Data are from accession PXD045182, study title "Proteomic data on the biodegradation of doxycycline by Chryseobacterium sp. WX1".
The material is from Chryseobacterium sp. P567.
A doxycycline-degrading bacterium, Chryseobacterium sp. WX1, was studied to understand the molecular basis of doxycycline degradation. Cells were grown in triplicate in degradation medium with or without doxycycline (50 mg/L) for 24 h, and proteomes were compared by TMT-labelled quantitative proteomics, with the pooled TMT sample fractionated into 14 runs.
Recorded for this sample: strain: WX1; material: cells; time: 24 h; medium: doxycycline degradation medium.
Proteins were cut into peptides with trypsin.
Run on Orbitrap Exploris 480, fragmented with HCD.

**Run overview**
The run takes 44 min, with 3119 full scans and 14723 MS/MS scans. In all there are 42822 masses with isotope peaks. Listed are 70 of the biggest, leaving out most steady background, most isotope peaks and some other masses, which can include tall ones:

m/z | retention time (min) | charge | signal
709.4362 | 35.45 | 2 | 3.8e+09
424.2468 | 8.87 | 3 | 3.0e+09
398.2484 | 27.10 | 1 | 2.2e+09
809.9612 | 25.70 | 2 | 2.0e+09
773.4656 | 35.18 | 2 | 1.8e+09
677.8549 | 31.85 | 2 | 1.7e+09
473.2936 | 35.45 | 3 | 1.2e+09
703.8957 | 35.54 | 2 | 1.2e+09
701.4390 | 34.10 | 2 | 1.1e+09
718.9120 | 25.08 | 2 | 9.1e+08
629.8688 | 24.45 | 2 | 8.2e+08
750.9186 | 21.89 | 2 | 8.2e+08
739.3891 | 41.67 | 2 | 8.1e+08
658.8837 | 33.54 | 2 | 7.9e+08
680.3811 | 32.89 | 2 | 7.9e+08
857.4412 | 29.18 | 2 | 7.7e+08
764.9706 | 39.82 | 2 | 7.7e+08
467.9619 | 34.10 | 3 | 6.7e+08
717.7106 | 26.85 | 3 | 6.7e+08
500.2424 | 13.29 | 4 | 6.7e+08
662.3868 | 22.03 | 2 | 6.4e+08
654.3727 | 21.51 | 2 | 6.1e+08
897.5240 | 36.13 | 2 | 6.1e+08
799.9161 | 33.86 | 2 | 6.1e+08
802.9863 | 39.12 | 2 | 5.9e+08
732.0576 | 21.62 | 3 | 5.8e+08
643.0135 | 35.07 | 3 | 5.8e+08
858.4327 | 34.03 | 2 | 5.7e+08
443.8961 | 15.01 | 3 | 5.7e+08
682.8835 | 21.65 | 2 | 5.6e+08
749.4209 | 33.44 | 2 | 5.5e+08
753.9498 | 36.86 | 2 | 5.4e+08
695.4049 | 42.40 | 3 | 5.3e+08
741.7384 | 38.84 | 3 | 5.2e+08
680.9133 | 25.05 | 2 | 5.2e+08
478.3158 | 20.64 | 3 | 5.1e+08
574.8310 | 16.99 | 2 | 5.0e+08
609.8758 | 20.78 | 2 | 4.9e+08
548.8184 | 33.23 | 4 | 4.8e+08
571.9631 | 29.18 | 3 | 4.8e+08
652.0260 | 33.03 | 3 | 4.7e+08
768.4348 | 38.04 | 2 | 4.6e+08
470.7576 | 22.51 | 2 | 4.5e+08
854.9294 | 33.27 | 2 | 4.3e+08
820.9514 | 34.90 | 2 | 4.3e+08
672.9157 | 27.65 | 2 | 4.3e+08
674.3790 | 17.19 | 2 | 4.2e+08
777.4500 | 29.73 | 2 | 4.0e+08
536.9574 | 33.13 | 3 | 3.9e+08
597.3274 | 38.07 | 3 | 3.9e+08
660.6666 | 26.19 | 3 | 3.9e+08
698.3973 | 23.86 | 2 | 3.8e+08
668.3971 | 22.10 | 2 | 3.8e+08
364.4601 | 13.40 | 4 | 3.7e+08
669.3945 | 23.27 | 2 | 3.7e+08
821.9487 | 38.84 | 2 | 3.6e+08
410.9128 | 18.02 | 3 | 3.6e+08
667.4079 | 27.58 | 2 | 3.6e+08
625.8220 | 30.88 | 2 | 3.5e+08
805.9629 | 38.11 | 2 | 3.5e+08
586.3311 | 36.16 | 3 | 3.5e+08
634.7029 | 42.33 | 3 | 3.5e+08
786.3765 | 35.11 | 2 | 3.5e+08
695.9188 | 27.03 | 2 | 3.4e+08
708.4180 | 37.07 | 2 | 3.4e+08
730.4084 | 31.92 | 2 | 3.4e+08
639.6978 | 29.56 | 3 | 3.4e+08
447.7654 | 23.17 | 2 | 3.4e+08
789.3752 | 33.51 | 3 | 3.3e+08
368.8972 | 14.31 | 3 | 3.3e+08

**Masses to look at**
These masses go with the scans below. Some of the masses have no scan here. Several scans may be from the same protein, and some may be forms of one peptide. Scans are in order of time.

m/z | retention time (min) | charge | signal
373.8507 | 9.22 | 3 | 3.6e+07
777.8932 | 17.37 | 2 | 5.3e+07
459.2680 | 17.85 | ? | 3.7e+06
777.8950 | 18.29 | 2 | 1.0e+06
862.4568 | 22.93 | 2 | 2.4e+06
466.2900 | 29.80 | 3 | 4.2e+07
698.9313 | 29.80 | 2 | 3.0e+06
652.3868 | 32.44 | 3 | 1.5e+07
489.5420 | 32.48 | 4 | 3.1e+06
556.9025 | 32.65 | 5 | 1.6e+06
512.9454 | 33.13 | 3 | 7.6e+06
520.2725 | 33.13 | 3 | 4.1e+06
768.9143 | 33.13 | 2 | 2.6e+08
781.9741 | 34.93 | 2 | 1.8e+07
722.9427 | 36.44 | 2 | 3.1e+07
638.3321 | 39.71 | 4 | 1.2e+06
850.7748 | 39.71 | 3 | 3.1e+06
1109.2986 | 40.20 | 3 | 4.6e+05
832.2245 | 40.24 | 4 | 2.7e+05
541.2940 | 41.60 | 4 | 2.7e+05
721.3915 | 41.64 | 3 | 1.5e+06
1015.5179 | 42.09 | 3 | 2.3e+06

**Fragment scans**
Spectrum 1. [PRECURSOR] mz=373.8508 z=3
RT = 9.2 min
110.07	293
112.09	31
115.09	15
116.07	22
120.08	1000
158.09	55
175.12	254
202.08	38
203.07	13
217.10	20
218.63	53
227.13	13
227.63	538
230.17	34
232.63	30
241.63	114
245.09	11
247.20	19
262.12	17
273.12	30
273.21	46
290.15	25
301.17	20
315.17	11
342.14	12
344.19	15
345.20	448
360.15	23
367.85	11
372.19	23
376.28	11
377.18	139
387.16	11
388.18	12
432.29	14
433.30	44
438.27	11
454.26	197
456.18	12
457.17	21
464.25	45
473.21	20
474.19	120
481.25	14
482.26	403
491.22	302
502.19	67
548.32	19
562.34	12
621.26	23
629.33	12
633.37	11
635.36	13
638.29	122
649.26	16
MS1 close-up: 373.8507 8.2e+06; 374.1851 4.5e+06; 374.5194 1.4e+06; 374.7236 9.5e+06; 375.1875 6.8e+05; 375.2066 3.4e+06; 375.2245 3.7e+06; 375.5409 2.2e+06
Shortlist:
- [TMT6plex]-DHFNSDR 0.99
Peak identities: 175.12 y1; 290.15 y2; 377.18 y3; 491.22 y4; 638.29 y5; 388.18 y6^2; 345.20 b1; 482.26 b2; 241.63 b2^2; 629.33 b3; 315.17 b3^2; 372.19 b4^2; 158.09 y1-17; 273.12 y2-17; 360.15 y3-17; 473.21 y4-18; 474.19 y4-17; 621.26 y5-17; 464.25 b2-18; 232.63 b2-18^2; 454.26 a2; 367.85 prec-18^3; 203.07 SD internal; 262.12 FN internal; 110.07 Imm-H; 112.09 Imm-R-17; 120.08 Imm-F; 230.17 whole tag

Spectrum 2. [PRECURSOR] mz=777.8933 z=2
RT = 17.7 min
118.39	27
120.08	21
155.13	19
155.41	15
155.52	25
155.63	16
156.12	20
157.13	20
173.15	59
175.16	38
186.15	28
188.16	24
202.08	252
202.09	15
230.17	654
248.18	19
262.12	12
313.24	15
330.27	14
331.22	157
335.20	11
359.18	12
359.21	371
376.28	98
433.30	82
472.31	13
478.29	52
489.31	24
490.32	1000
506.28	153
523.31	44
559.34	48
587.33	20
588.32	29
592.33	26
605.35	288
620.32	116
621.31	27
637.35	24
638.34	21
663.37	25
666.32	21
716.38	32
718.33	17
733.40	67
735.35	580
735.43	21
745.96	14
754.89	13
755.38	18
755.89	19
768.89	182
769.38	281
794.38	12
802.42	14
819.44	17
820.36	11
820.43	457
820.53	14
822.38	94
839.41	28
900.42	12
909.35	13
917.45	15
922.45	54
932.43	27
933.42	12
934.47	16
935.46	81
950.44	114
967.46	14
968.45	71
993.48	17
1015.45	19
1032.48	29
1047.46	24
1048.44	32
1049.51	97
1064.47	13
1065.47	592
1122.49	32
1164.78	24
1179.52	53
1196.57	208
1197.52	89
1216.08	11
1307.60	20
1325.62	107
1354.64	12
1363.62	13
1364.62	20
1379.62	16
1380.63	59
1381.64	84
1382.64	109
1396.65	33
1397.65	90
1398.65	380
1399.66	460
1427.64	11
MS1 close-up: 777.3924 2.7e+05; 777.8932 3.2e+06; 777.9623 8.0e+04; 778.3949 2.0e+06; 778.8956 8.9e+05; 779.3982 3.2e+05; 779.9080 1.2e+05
Shortlist:
- [TMT6plex]-EFNDSQN[Deamidated]GGK[TMT6plex] 0.99
Peak identities: 376.28 y1; 433.30 y2; 490.32 y3; 605.35 y4; 733.40 y5; 820.43 y6; 935.46 y7; 1049.51 y8; 1196.57 y9; 359.21 b1; 506.28 b2; 620.32 b3; 735.35 b4; 822.38 b5; 950.44 b6; 1065.47 b7; 1122.49 b8; 1179.52 b9; 472.31 y3-18; 587.33 y4-18; 588.32 y4-17; 716.38 y5-17; 802.42 y6-18; 917.45 y7-18; 1032.48 y8-17; 718.33 b4-17; 932.43 b6-18; 933.42 b6-17; 1047.46 b7-18; 1048.44 b7-17; 331.22 a1; 478.29 a2; 592.33 a3; 794.38 a5; 922.45 a6; 768.89 prec-18^2; 769.38 prec-17^2; 262.12 FN internal; 120.08 Imm-F; 230.17 whole tag

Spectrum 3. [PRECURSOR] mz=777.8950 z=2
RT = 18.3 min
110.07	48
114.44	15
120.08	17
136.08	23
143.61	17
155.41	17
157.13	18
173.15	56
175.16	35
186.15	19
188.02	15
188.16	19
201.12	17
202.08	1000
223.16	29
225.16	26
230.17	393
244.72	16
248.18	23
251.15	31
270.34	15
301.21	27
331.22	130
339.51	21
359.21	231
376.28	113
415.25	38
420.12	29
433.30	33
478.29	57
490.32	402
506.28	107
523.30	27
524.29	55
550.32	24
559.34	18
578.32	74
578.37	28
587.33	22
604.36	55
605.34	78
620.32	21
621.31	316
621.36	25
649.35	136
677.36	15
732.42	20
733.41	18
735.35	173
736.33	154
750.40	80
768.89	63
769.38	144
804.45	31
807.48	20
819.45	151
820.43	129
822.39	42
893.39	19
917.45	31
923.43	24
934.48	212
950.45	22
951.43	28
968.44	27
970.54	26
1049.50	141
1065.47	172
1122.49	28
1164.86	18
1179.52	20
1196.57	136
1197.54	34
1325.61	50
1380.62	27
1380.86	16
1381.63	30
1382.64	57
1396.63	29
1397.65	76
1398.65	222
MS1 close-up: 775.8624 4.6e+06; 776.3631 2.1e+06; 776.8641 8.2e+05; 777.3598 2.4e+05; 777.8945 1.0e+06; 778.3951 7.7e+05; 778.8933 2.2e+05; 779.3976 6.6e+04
Same precursor as scan 2. A modification may sit on another residue here, which would move the fragments between the two sites. Recurring here: that scan's b7, b8, b9, y1, y2, y3, y8 and y9.
Shortlist:
- [TMT6plex]-EFN[Deamidated]DSQNGGK[TMT6plex] 0.60
- [TMT6plex]-EFNDSQN[Deamidated]GGK[TMT6plex] 0.35
Peak identities, taking the likeliest candidate: 376.28 y1; 433.30 y2; 490.32 y3; 604.36 y4; 732.42 y5; 819.45 y6; 934.48 y7; 1049.50 y8; 1196.57 y9; 359.21 b1; 506.28 b2; 621.31 b3; 736.33 b4; 951.43 b6; 1065.47 b7; 1122.49 b8; 1179.52 b9; 587.33 y4-17; 917.45 y7-17; 331.22 a1; 478.29 a2; 923.43 a6; 768.89 prec-18^2; 769.38 prec-17^2; 120.08 Imm-F; 230.17 whole tag

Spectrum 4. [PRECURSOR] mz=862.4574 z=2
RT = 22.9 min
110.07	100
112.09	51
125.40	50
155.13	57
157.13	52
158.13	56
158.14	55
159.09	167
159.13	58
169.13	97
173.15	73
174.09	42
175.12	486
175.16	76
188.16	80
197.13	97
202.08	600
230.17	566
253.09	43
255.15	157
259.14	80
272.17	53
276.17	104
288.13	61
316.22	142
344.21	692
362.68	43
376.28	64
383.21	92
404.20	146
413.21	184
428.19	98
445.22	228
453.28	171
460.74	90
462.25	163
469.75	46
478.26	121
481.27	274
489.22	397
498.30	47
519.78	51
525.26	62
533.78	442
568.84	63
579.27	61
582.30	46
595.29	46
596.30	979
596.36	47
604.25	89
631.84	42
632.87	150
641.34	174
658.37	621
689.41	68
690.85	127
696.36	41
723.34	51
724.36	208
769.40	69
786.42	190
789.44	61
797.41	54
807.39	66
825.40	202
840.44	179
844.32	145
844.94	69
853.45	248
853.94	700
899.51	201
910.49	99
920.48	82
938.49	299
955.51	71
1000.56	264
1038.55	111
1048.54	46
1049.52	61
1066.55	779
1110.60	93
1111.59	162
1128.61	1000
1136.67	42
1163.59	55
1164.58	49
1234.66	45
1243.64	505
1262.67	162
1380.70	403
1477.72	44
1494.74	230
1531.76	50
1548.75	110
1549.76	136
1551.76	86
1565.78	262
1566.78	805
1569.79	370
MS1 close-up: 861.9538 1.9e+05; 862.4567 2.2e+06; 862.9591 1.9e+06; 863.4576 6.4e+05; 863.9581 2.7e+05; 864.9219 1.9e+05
Shortlist:
- [TMT6plex]-NHDQTLQPVWTR 0.99
Peak identities: 175.12 y1; 276.17 y2; 462.25 y3; 658.37 y5; 786.42 y6; 899.51 y7; 1000.56 y8; 1128.61 y9; 1243.64 y10; 1380.70 y11; 690.85 y11^2; 344.21 b1; 481.27 b2; 596.30 b3; 724.36 b4; 825.40 b5; 938.49 b6; 469.75 b6^2; 1066.55 b7; 533.78 b7^2; 1163.59 b8; 582.30 b8^2; 1262.67 b9; 631.84 b9^2; 259.14 y2-17; 445.22 y3-17; 641.34 y5-17; 769.40 y6-17; 1110.60 y9-18; 1111.59 y9-17; 579.27 b3-17; 807.39 b5-18; 920.48 b6-18; 460.74 b6-18^2; 1048.54 b7-18; 1049.52 b7-17; 525.26 b7-17^2; 316.22 a1; 453.28 a2; 696.36 a4; 797.41 a5; 910.49 a6; 1038.55 a7; 853.45 prec-18^2; 853.94 prec-17^2; 169.13 PV-28 internal; 197.13 PV internal; 253.09 HD internal; 288.13 WT internal; 383.21 PVW internal; 110.07 Imm-H; 112.09 Imm-R-17; 159.09 Imm-W; 230.17 whole tag

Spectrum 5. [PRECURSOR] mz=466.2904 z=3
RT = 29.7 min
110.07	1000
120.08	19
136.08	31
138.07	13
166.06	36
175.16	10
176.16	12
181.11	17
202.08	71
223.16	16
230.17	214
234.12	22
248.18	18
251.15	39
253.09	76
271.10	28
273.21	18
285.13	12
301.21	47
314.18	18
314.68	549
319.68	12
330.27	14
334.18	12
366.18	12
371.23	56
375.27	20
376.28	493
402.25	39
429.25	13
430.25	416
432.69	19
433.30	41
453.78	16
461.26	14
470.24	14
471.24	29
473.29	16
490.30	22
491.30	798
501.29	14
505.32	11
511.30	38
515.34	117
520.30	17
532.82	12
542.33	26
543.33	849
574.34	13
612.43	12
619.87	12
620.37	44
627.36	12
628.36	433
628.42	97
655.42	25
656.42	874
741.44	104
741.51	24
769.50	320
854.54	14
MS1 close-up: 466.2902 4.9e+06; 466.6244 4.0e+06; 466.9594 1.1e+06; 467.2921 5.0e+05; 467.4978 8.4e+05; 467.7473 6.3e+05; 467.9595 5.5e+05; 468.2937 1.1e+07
Shortlist:
- [TMT6plex]-AELLLHDK[TMT6plex] 0.99
Peak identities: 376.28 y1; 491.30 y2; 628.36 y3; 314.68 y3^2; 741.44 y4; 371.23 y4^2; 854.54 y5; 301.21 b1; 430.25 b2; 543.33 b3; 656.42 b4; 769.50 b5; 453.78 b6^2; 511.30 b7^2; 473.29 y2-18; 273.21 a1; 402.25 a2; 515.34 a3; 628.42 a4; 741.51 a5; 223.16 LH-28 internal; 251.15 LH internal; 253.09 HD internal; 366.18 LHD internal; 110.07 Imm-H; 230.17 whole tag

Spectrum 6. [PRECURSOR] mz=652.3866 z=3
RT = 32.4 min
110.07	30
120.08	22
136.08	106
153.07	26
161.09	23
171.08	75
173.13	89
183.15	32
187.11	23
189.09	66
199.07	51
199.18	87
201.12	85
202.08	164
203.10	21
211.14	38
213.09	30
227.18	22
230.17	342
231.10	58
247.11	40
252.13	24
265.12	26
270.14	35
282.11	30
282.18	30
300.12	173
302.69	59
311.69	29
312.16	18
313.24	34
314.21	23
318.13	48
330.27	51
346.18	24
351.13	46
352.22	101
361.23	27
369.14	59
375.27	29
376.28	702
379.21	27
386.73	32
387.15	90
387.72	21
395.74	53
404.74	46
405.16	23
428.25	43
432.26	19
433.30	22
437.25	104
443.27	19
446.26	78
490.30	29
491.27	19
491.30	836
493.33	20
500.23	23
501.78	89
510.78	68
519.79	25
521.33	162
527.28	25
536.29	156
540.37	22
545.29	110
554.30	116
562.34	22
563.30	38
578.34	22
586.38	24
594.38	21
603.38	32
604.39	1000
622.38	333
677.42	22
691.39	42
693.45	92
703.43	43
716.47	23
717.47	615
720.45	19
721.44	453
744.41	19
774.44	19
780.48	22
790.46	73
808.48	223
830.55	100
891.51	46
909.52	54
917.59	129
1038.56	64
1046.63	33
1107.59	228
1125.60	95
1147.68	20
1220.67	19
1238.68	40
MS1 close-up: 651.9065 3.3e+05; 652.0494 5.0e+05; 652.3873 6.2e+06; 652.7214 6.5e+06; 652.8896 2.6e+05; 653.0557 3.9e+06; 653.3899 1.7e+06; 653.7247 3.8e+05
Shortlist:
- K[TMT6plex]YTVSTESLLIDK[TMT6plex] 0.99
Peak identities: 376.28 y1; 491.30 y2; 604.39 y3; 717.47 y4; 830.55 y5; 917.59 y6; 1046.63 y7; 1147.68 y8; 521.33 b2; 622.38 b3; 311.69 b3^2; 721.44 b4; 361.23 b4^2; 808.48 b5; 404.74 b5^2; 909.52 b6; 1038.56 b7; 519.79 b7^2; 1125.60 b8; 563.30 b8^2; 1238.68 b9; 586.38 y3-18; 302.69 b3-18^2; 703.43 b4-18; 352.22 b4-18^2; 790.46 b5-18; 395.74 b5-18^2; 891.51 b6-18; 446.26 b6-18^2; 510.78 b7-18^2; 1107.59 b8-18; 554.30 b8-18^2; 1220.67 b9-18; 330.27 a1; 493.33 a2; 594.38 a3; 693.45 a4; 780.48 a5; 161.09 ST-28 internal; 171.08 ST-18 internal; 173.13 TV-28 internal; 187.11 VS internal; 189.09 ST internal; 199.18 LL-28 internal; 201.12 TV internal; 203.10 TE-28 internal; 213.09 TE-18 internal; 227.18 LL internal; 231.10 TE internal; 247.11 YT-18 internal; 265.12 YT internal; 300.12 STE-18 internal; 314.21 SLL internal; 318.13 STE internal; 405.16 STES internal; 136.08 Imm-Y; 230.17 whole tag

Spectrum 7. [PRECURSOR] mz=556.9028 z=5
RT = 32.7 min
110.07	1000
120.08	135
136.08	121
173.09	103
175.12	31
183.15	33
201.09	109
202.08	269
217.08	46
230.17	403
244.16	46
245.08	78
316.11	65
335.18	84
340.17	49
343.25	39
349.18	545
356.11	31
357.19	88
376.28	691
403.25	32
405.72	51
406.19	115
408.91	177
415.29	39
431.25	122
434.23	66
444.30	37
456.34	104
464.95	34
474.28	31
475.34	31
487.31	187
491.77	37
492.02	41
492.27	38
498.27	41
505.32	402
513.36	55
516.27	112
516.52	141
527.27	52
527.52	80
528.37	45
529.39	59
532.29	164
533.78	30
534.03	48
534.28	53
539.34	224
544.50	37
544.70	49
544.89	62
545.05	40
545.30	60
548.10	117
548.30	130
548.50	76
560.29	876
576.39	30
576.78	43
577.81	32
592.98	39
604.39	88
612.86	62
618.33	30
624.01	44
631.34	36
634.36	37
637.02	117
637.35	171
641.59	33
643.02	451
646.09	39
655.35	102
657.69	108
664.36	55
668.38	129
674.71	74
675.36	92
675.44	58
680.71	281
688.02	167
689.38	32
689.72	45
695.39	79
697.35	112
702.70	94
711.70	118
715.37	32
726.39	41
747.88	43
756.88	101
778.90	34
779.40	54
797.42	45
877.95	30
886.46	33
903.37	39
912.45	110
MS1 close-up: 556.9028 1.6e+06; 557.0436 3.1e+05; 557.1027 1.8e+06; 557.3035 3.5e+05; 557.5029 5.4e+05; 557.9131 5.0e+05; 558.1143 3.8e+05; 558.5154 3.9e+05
Shortlist: unassigned

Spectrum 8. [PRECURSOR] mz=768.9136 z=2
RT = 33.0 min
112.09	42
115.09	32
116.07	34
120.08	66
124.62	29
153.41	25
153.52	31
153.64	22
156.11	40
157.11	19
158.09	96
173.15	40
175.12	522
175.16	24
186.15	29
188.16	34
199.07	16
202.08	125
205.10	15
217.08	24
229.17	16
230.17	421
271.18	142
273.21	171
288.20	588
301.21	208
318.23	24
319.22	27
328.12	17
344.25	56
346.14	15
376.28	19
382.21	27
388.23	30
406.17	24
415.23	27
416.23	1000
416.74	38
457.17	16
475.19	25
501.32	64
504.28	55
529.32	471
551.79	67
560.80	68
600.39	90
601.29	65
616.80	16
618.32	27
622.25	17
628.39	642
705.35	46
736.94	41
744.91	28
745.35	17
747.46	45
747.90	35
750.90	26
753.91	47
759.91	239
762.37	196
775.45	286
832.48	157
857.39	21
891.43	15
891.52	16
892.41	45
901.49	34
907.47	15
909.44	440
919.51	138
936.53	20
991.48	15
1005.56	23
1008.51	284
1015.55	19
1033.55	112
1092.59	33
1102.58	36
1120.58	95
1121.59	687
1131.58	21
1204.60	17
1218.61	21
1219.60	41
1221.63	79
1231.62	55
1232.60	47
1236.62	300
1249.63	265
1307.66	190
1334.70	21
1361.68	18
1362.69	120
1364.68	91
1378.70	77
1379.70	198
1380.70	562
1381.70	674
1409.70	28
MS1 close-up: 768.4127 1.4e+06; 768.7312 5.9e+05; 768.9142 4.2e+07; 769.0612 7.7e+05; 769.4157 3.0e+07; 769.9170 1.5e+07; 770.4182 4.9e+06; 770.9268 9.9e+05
Shortlist:
- [TMT6plex]-ADLVFGSNSELR 0.99
Peak identities: 175.12 y1; 288.20 y2; 504.28 y4; 618.32 y5; 705.35 y6; 762.37 y7; 909.44 y8; 1008.51 y9; 1121.59 y10; 1236.62 y11; 301.21 b1; 416.23 b2; 529.32 b3; 628.39 b4; 775.45 b5; 832.48 b6; 919.51 b7; 1033.55 b8; 1120.58 b9; 1249.63 b10; 157.11 y1-18; 158.09 y1-17; 271.18 y2-17; 601.29 y5-17; 745.35 y7-17; 891.43 y8-18; 892.41 y8-17; 991.48 y9-17; 1218.61 y11-18; 1219.60 y11-17; 901.49 b7-18; 1015.55 b8-18; 1102.58 b9-18; 1231.62 b10-18; 1232.60 b10-17; 273.21 a1; 501.32 a3; 600.39 a4; 747.46 a5; 891.52 a7; 1005.56 a8; 1092.59 a9; 1221.63 a10; 759.91 prec-18^2; 199.07 SE-18 internal; 205.10 FG internal; 217.08 SE internal; 346.14 GSNS internal; 406.17 FGSN internal; 112.09 Imm-R-17; 120.08 Imm-F; 230.17 whole tag

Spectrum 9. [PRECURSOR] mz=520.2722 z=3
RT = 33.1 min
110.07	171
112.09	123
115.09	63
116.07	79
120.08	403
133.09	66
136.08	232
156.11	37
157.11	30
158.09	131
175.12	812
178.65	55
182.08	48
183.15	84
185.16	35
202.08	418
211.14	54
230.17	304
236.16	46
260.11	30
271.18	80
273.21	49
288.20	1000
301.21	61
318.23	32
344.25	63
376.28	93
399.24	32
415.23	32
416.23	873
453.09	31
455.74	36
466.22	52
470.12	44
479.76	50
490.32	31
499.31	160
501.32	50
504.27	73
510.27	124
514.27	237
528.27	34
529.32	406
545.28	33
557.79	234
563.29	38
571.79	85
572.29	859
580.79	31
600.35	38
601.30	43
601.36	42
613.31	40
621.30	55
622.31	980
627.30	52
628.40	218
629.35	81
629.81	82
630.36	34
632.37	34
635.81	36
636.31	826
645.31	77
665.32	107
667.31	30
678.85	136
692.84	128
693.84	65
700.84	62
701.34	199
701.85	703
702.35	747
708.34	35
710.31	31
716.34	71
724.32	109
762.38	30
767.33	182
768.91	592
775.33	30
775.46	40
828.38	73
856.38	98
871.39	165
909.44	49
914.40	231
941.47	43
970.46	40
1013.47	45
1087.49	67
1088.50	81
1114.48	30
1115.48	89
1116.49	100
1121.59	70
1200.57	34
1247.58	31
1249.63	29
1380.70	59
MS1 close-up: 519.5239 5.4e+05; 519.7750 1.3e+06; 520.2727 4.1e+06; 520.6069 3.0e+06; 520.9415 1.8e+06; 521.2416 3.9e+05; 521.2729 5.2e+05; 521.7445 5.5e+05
Shortlist: unassigned

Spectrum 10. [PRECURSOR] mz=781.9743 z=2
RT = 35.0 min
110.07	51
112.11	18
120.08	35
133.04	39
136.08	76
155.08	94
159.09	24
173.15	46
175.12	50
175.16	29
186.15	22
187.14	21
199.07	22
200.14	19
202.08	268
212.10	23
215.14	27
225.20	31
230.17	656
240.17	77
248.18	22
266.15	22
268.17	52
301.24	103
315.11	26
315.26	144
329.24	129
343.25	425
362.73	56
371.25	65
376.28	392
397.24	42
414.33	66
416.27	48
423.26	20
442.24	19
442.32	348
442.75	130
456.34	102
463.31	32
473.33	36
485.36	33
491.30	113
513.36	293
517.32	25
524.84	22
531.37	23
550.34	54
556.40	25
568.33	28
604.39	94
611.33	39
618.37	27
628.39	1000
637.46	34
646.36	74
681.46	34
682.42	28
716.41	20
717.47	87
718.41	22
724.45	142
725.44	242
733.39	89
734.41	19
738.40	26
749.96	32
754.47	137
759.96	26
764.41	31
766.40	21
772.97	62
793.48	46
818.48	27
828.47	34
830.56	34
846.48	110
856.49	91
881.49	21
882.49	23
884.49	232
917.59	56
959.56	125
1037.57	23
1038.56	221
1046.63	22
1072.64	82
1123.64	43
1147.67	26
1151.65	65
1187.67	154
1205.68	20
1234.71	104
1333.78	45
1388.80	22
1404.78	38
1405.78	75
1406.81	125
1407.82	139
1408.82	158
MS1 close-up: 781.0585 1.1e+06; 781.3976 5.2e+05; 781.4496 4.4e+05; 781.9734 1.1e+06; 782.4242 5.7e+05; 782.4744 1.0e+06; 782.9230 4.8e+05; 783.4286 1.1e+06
Compared with scan 6, the neutral mass is about 392.20 Da lighter. Shared peaks include that scan's y1, y2, y3, y4, y5, y6, y7 and y8. Shifted by that mass: that scan's b4 to 329.24 (b1 here), b5 to 416.27 (b2 here), b6 to 517.32 (b3 here), b7 to 646.36 (b4 here), b8 to 733.39 (b5 here).
Shortlist:
- [TMT6plex]-VSTESLLIDK[TMT6plex] 0.99
Peak identities: 376.28 y1; 491.30 y2; 604.39 y3; 717.47 y4; 830.56 y5; 917.59 y6; 1046.63 y7; 1147.67 y8; 1234.71 y9; 329.24 b1; 416.27 b2; 517.32 b3; 646.36 b4; 733.39 b5; 846.48 b6; 959.56 b7; 1072.64 b8; 1187.67 b9; 828.47 b6-18; 301.24 a1; 618.37 a4; 818.48 a6; 772.97 prec-18^2; 230.17 whole tag

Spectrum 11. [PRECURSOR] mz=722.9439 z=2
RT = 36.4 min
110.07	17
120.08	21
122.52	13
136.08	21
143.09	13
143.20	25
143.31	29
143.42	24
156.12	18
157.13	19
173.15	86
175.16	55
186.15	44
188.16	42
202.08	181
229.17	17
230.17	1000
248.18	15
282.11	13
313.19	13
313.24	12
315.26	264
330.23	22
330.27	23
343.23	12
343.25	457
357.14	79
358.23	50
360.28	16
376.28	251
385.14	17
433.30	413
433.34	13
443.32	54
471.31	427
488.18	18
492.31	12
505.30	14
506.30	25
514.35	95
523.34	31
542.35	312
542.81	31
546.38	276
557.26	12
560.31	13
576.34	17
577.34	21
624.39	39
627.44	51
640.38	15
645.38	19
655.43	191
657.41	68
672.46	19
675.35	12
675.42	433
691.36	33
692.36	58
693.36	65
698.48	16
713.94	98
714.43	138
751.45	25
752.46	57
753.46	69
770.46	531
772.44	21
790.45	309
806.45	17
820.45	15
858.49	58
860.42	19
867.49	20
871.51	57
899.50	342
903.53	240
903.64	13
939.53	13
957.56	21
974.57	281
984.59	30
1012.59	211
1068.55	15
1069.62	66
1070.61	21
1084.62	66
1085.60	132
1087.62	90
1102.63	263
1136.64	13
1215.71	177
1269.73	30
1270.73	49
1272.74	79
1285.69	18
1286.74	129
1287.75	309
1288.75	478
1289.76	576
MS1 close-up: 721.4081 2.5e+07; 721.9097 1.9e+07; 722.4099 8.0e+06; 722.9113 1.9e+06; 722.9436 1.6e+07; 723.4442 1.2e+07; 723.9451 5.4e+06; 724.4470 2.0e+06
Shortlist:
- [TMT6plex]-LQALDELGK[TMT6plex] 0.99
Peak identities: 376.28 y1; 433.30 y2; 546.38 y3; 675.42 y4; 790.45 y5; 903.53 y6; 974.57 y7; 1102.63 y8; 343.25 b1; 471.31 b2; 542.35 b3; 655.43 b4; 770.46 b5; 899.50 b6; 1012.59 b7; 657.41 y4-18; 772.44 y5-18; 1084.62 y8-18; 1085.60 y8-17; 542.81 y8-18^2; 315.26 a1; 443.32 a2; 514.35 a3; 627.44 a4; 871.51 a6; 984.59 a7; 713.94 prec-18^2; 714.43 prec-17^2; 313.19 QAL internal; 230.17 whole tag

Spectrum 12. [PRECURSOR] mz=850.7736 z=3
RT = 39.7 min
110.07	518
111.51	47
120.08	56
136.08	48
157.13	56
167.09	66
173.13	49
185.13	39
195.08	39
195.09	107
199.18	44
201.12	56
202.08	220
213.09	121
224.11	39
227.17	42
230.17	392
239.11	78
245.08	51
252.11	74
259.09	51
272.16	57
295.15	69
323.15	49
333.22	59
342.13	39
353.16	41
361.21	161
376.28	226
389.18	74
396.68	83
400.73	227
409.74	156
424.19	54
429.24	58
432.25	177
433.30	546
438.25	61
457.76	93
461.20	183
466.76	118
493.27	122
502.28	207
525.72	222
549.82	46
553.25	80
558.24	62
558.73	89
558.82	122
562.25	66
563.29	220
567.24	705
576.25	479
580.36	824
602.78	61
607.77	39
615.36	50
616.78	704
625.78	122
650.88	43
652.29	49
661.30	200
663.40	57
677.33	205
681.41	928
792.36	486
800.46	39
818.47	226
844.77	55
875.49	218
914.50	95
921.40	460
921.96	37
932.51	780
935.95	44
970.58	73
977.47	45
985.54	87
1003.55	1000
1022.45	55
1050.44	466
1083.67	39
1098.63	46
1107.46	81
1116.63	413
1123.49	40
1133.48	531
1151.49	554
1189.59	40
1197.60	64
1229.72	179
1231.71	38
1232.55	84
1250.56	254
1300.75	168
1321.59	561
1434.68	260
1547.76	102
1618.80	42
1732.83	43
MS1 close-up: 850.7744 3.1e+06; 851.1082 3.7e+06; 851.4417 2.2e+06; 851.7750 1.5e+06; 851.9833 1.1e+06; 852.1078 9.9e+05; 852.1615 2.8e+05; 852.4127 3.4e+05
Shortlist:
- [TMT6plex]-MAMNDEETVALIAGGHTFGK[TMT6plex] 0.99
Peak identities: 376.28 y1; 433.30 y2; 580.36 y3; 681.41 y4; 818.47 y5; 409.74 y5^2; 875.49 y6; 438.25 y6^2; 932.51 y7; 466.76 y7^2; 1003.55 y8; 502.28 y8^2; 1116.63 y9; 558.82 y9^2; 1229.72 y10; 615.36 y10^2; 1300.75 y11; 650.88 y11^2; 361.21 b1; 432.25 b2; 563.29 b3; 677.33 b4; 792.36 b5; 921.40 b6; 1050.44 b7; 1151.49 b8; 1250.56 b9; 1321.59 b10; 1434.68 b11; 1547.76 b12; 1618.80 b13; 1732.83 b15; 663.40 y4-18; 800.46 y5-18; 400.73 y5-18^2; 429.24 y6-18^2; 914.50 y7-18; 457.76 y7-18^2; 985.54 y8-18; 493.27 y8-18^2; 1098.63 y9-18; 549.82 y9-18^2; 1133.48 b8-18; 1232.55 b9-18; 977.47 b17-17^2; 333.22 a1; 1022.45 a7; 1123.49 a8; 844.77 prec-18^3; 157.13 AL-28 internal; 167.09 GH-28 internal; 173.13 TV-28 internal; 185.13 AL internal; 195.09 GH internal; 199.18 LI-28 internal; 201.12 TV internal; 227.17 LI internal; 239.11 HT internal; 245.08 DE internal; 252.11 GGH internal; 259.09 EE internal; 272.16 TVA internal; 323.15 AGGH internal; 353.16 GGHT internal; 110.07 Imm-H; 120.08 Imm-F; 230.17 whole tag

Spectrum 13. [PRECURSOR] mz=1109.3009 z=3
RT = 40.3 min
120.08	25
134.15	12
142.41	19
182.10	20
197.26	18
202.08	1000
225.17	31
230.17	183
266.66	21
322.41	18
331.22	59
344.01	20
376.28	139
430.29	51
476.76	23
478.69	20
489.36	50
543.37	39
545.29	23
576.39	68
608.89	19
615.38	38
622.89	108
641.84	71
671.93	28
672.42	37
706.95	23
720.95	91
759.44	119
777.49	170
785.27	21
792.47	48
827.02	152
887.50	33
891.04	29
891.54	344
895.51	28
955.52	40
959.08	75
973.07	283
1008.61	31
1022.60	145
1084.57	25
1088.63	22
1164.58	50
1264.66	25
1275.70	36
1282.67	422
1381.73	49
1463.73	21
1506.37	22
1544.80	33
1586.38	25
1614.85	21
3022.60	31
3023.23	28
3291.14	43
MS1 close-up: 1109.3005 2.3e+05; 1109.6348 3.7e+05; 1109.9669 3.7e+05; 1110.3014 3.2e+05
Shortlist:
- [TMT6plex]-TVITDQK[TMT6plex]PVLVEYVPTEYSESLK[TMT6plex] 0.99
Peak identities: 376.28 y1; 489.36 y2; 576.39 y3; 792.47 y5; 955.52 y6; 1084.57 y7; 1282.67 y9; 641.84 y9^2; 1381.73 y10; 1544.80 y11; 331.22 b1; 430.29 b2; 543.37 b3; 759.44 b5; 887.50 b6; 622.89 b7^2; 720.95 b9^2; 777.49 b10^2; 827.02 b11^2; 891.54 b12^2; 973.07 b13^2; 1022.60 b14^2; 1264.66 y9-18; 1275.70 y18-17^2; 230.17 whole tag

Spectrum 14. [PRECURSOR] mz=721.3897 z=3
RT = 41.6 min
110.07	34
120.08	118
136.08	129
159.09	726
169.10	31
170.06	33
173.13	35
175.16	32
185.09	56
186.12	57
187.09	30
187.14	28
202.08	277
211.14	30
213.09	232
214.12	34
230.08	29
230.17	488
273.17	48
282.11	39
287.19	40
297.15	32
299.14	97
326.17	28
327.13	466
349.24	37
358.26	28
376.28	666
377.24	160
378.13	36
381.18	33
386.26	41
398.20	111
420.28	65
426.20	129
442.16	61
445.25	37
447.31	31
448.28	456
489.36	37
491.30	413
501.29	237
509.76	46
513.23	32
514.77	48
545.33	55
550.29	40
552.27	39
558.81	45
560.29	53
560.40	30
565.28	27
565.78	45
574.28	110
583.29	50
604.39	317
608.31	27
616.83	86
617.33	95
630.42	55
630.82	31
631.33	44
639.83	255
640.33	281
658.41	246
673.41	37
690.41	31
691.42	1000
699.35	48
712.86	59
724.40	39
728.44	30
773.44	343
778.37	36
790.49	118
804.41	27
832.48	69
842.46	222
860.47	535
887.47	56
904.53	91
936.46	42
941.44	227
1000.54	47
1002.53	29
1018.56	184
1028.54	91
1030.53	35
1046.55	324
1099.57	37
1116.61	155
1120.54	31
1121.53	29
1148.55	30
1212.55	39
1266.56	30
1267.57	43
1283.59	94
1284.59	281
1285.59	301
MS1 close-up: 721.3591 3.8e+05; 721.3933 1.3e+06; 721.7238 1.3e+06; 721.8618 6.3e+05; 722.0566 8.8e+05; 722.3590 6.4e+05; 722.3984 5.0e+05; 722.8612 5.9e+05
Shortlist:
- [TMT6plex]-FAPLN[Deamidated]SWPDNVSLDK[TMT6plex] 0.99
Peak identities: 376.28 y1; 491.30 y2; 604.39 y3; 691.42 y4; 790.49 y5; 904.53 y6; 1116.61 y8; 558.81 y8^2; 377.24 b1; 448.28 b2; 545.33 b3; 658.41 b4; 773.44 b5; 860.47 b6; 1046.55 b7; 358.26 y1-18; 673.41 y4-18; 1002.53 y7-17; 1099.57 y8-17; 550.29 y8-17^2; 842.46 b6-18; 1028.54 b7-18; 349.24 a1; 420.28 a2; 630.42 a4; 832.48 a6; 1018.56 a7; 169.10 AP internal; 185.09 PD-28 internal; 186.12 NV-28 internal; 211.14 PL internal; 213.09 PD internal; 214.12 NV internal; 230.08 DN internal; 326.17 PLN[Deamidated] internal; 327.13 PDN internal; 426.20 PDNV internal; 120.08 Imm-F; 159.09 Imm-W; 230.17 whole tag

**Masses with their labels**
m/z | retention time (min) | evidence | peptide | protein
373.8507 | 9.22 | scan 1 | [TMT6plex]-DHFNSDR | glgP
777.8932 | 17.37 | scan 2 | [TMT6plex]-EFNDSQN[Deamidated]GGK[TMT6plex] | katG
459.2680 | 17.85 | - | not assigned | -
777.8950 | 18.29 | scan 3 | [TMT6plex]-EFN[Deamidated]DSQNGGK[TMT6plex] (site uncertain) | katG
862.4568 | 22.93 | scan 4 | [TMT6plex]-NHDQTLQPVWTR | glgP
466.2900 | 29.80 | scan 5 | [TMT6plex]-AELLLHDK[TMT6plex] | glgP
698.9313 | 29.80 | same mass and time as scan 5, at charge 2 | [TMT6plex]-AELLLHDK[TMT6plex] | glgP
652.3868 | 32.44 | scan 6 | K[TMT6plex]YTVSTESLLIDK[TMT6plex] | katG
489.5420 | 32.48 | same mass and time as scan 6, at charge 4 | K[TMT6plex]YTVSTESLLIDK[TMT6plex] | katG
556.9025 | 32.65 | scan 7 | not assigned | -
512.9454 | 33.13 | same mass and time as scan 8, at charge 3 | [TMT6plex]-ADLVFGSNSELR | katG
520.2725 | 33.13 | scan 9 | not assigned | -
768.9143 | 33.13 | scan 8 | [TMT6plex]-ADLVFGSNSELR | katG
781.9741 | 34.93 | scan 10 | [TMT6plex]-VSTESLLIDK[TMT6plex] | katG
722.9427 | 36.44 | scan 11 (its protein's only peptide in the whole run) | [TMT6plex]-LQALDELGK[TMT6plex] | DUF4407 domain-containing protein (A0A0N0IUF1) (rests on one peptide)
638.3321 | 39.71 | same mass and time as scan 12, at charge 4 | [TMT6plex]-MAMNDEETVALIAGGHTFGK[TMT6plex] | katG
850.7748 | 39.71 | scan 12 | [TMT6plex]-MAMNDEETVALIAGGHTFGK[TMT6plex] | katG
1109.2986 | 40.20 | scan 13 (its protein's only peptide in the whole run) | [TMT6plex]-TVITDQK[TMT6plex]PVLVEYVPTEYSESLK[TMT6plex] | Transcriptional regulator (A0A411DHK8) (rests on one peptide)
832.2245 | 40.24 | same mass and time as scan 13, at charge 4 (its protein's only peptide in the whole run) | [TMT6plex]-TVITDQK[TMT6plex]PVLVEYVPTEYSESLK[TMT6plex] | Transcriptional regulator (A0A411DHK8) (rests on one peptide)
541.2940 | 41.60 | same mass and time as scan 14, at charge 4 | [TMT6plex]-FAPLN[Deamidated]SWPDNVSLDK[TMT6plex] | katG
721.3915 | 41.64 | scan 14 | [TMT6plex]-FAPLN[Deamidated]SWPDNVSLDK[TMT6plex] | katG
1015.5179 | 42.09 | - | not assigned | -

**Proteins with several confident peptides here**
- Scans 1, 4 and 5: 3 peptides of Alpha-glucan family phosphorylase (glgP, A0A411DPW3, Chryseobacterium indologenes). These scans cover residues 75-86, 361-368 and 534-540 of its 554 residues.
- Scans 2, 3, 6, 8, 10, 12 and 14: 6 peptides of Catalase-peroxidase (katG, A0A411DK29, Chryseobacterium indologenes). These scans cover residues 123-137, 275-294, 545-554, 619-631 and 713-724 of its 759 residues.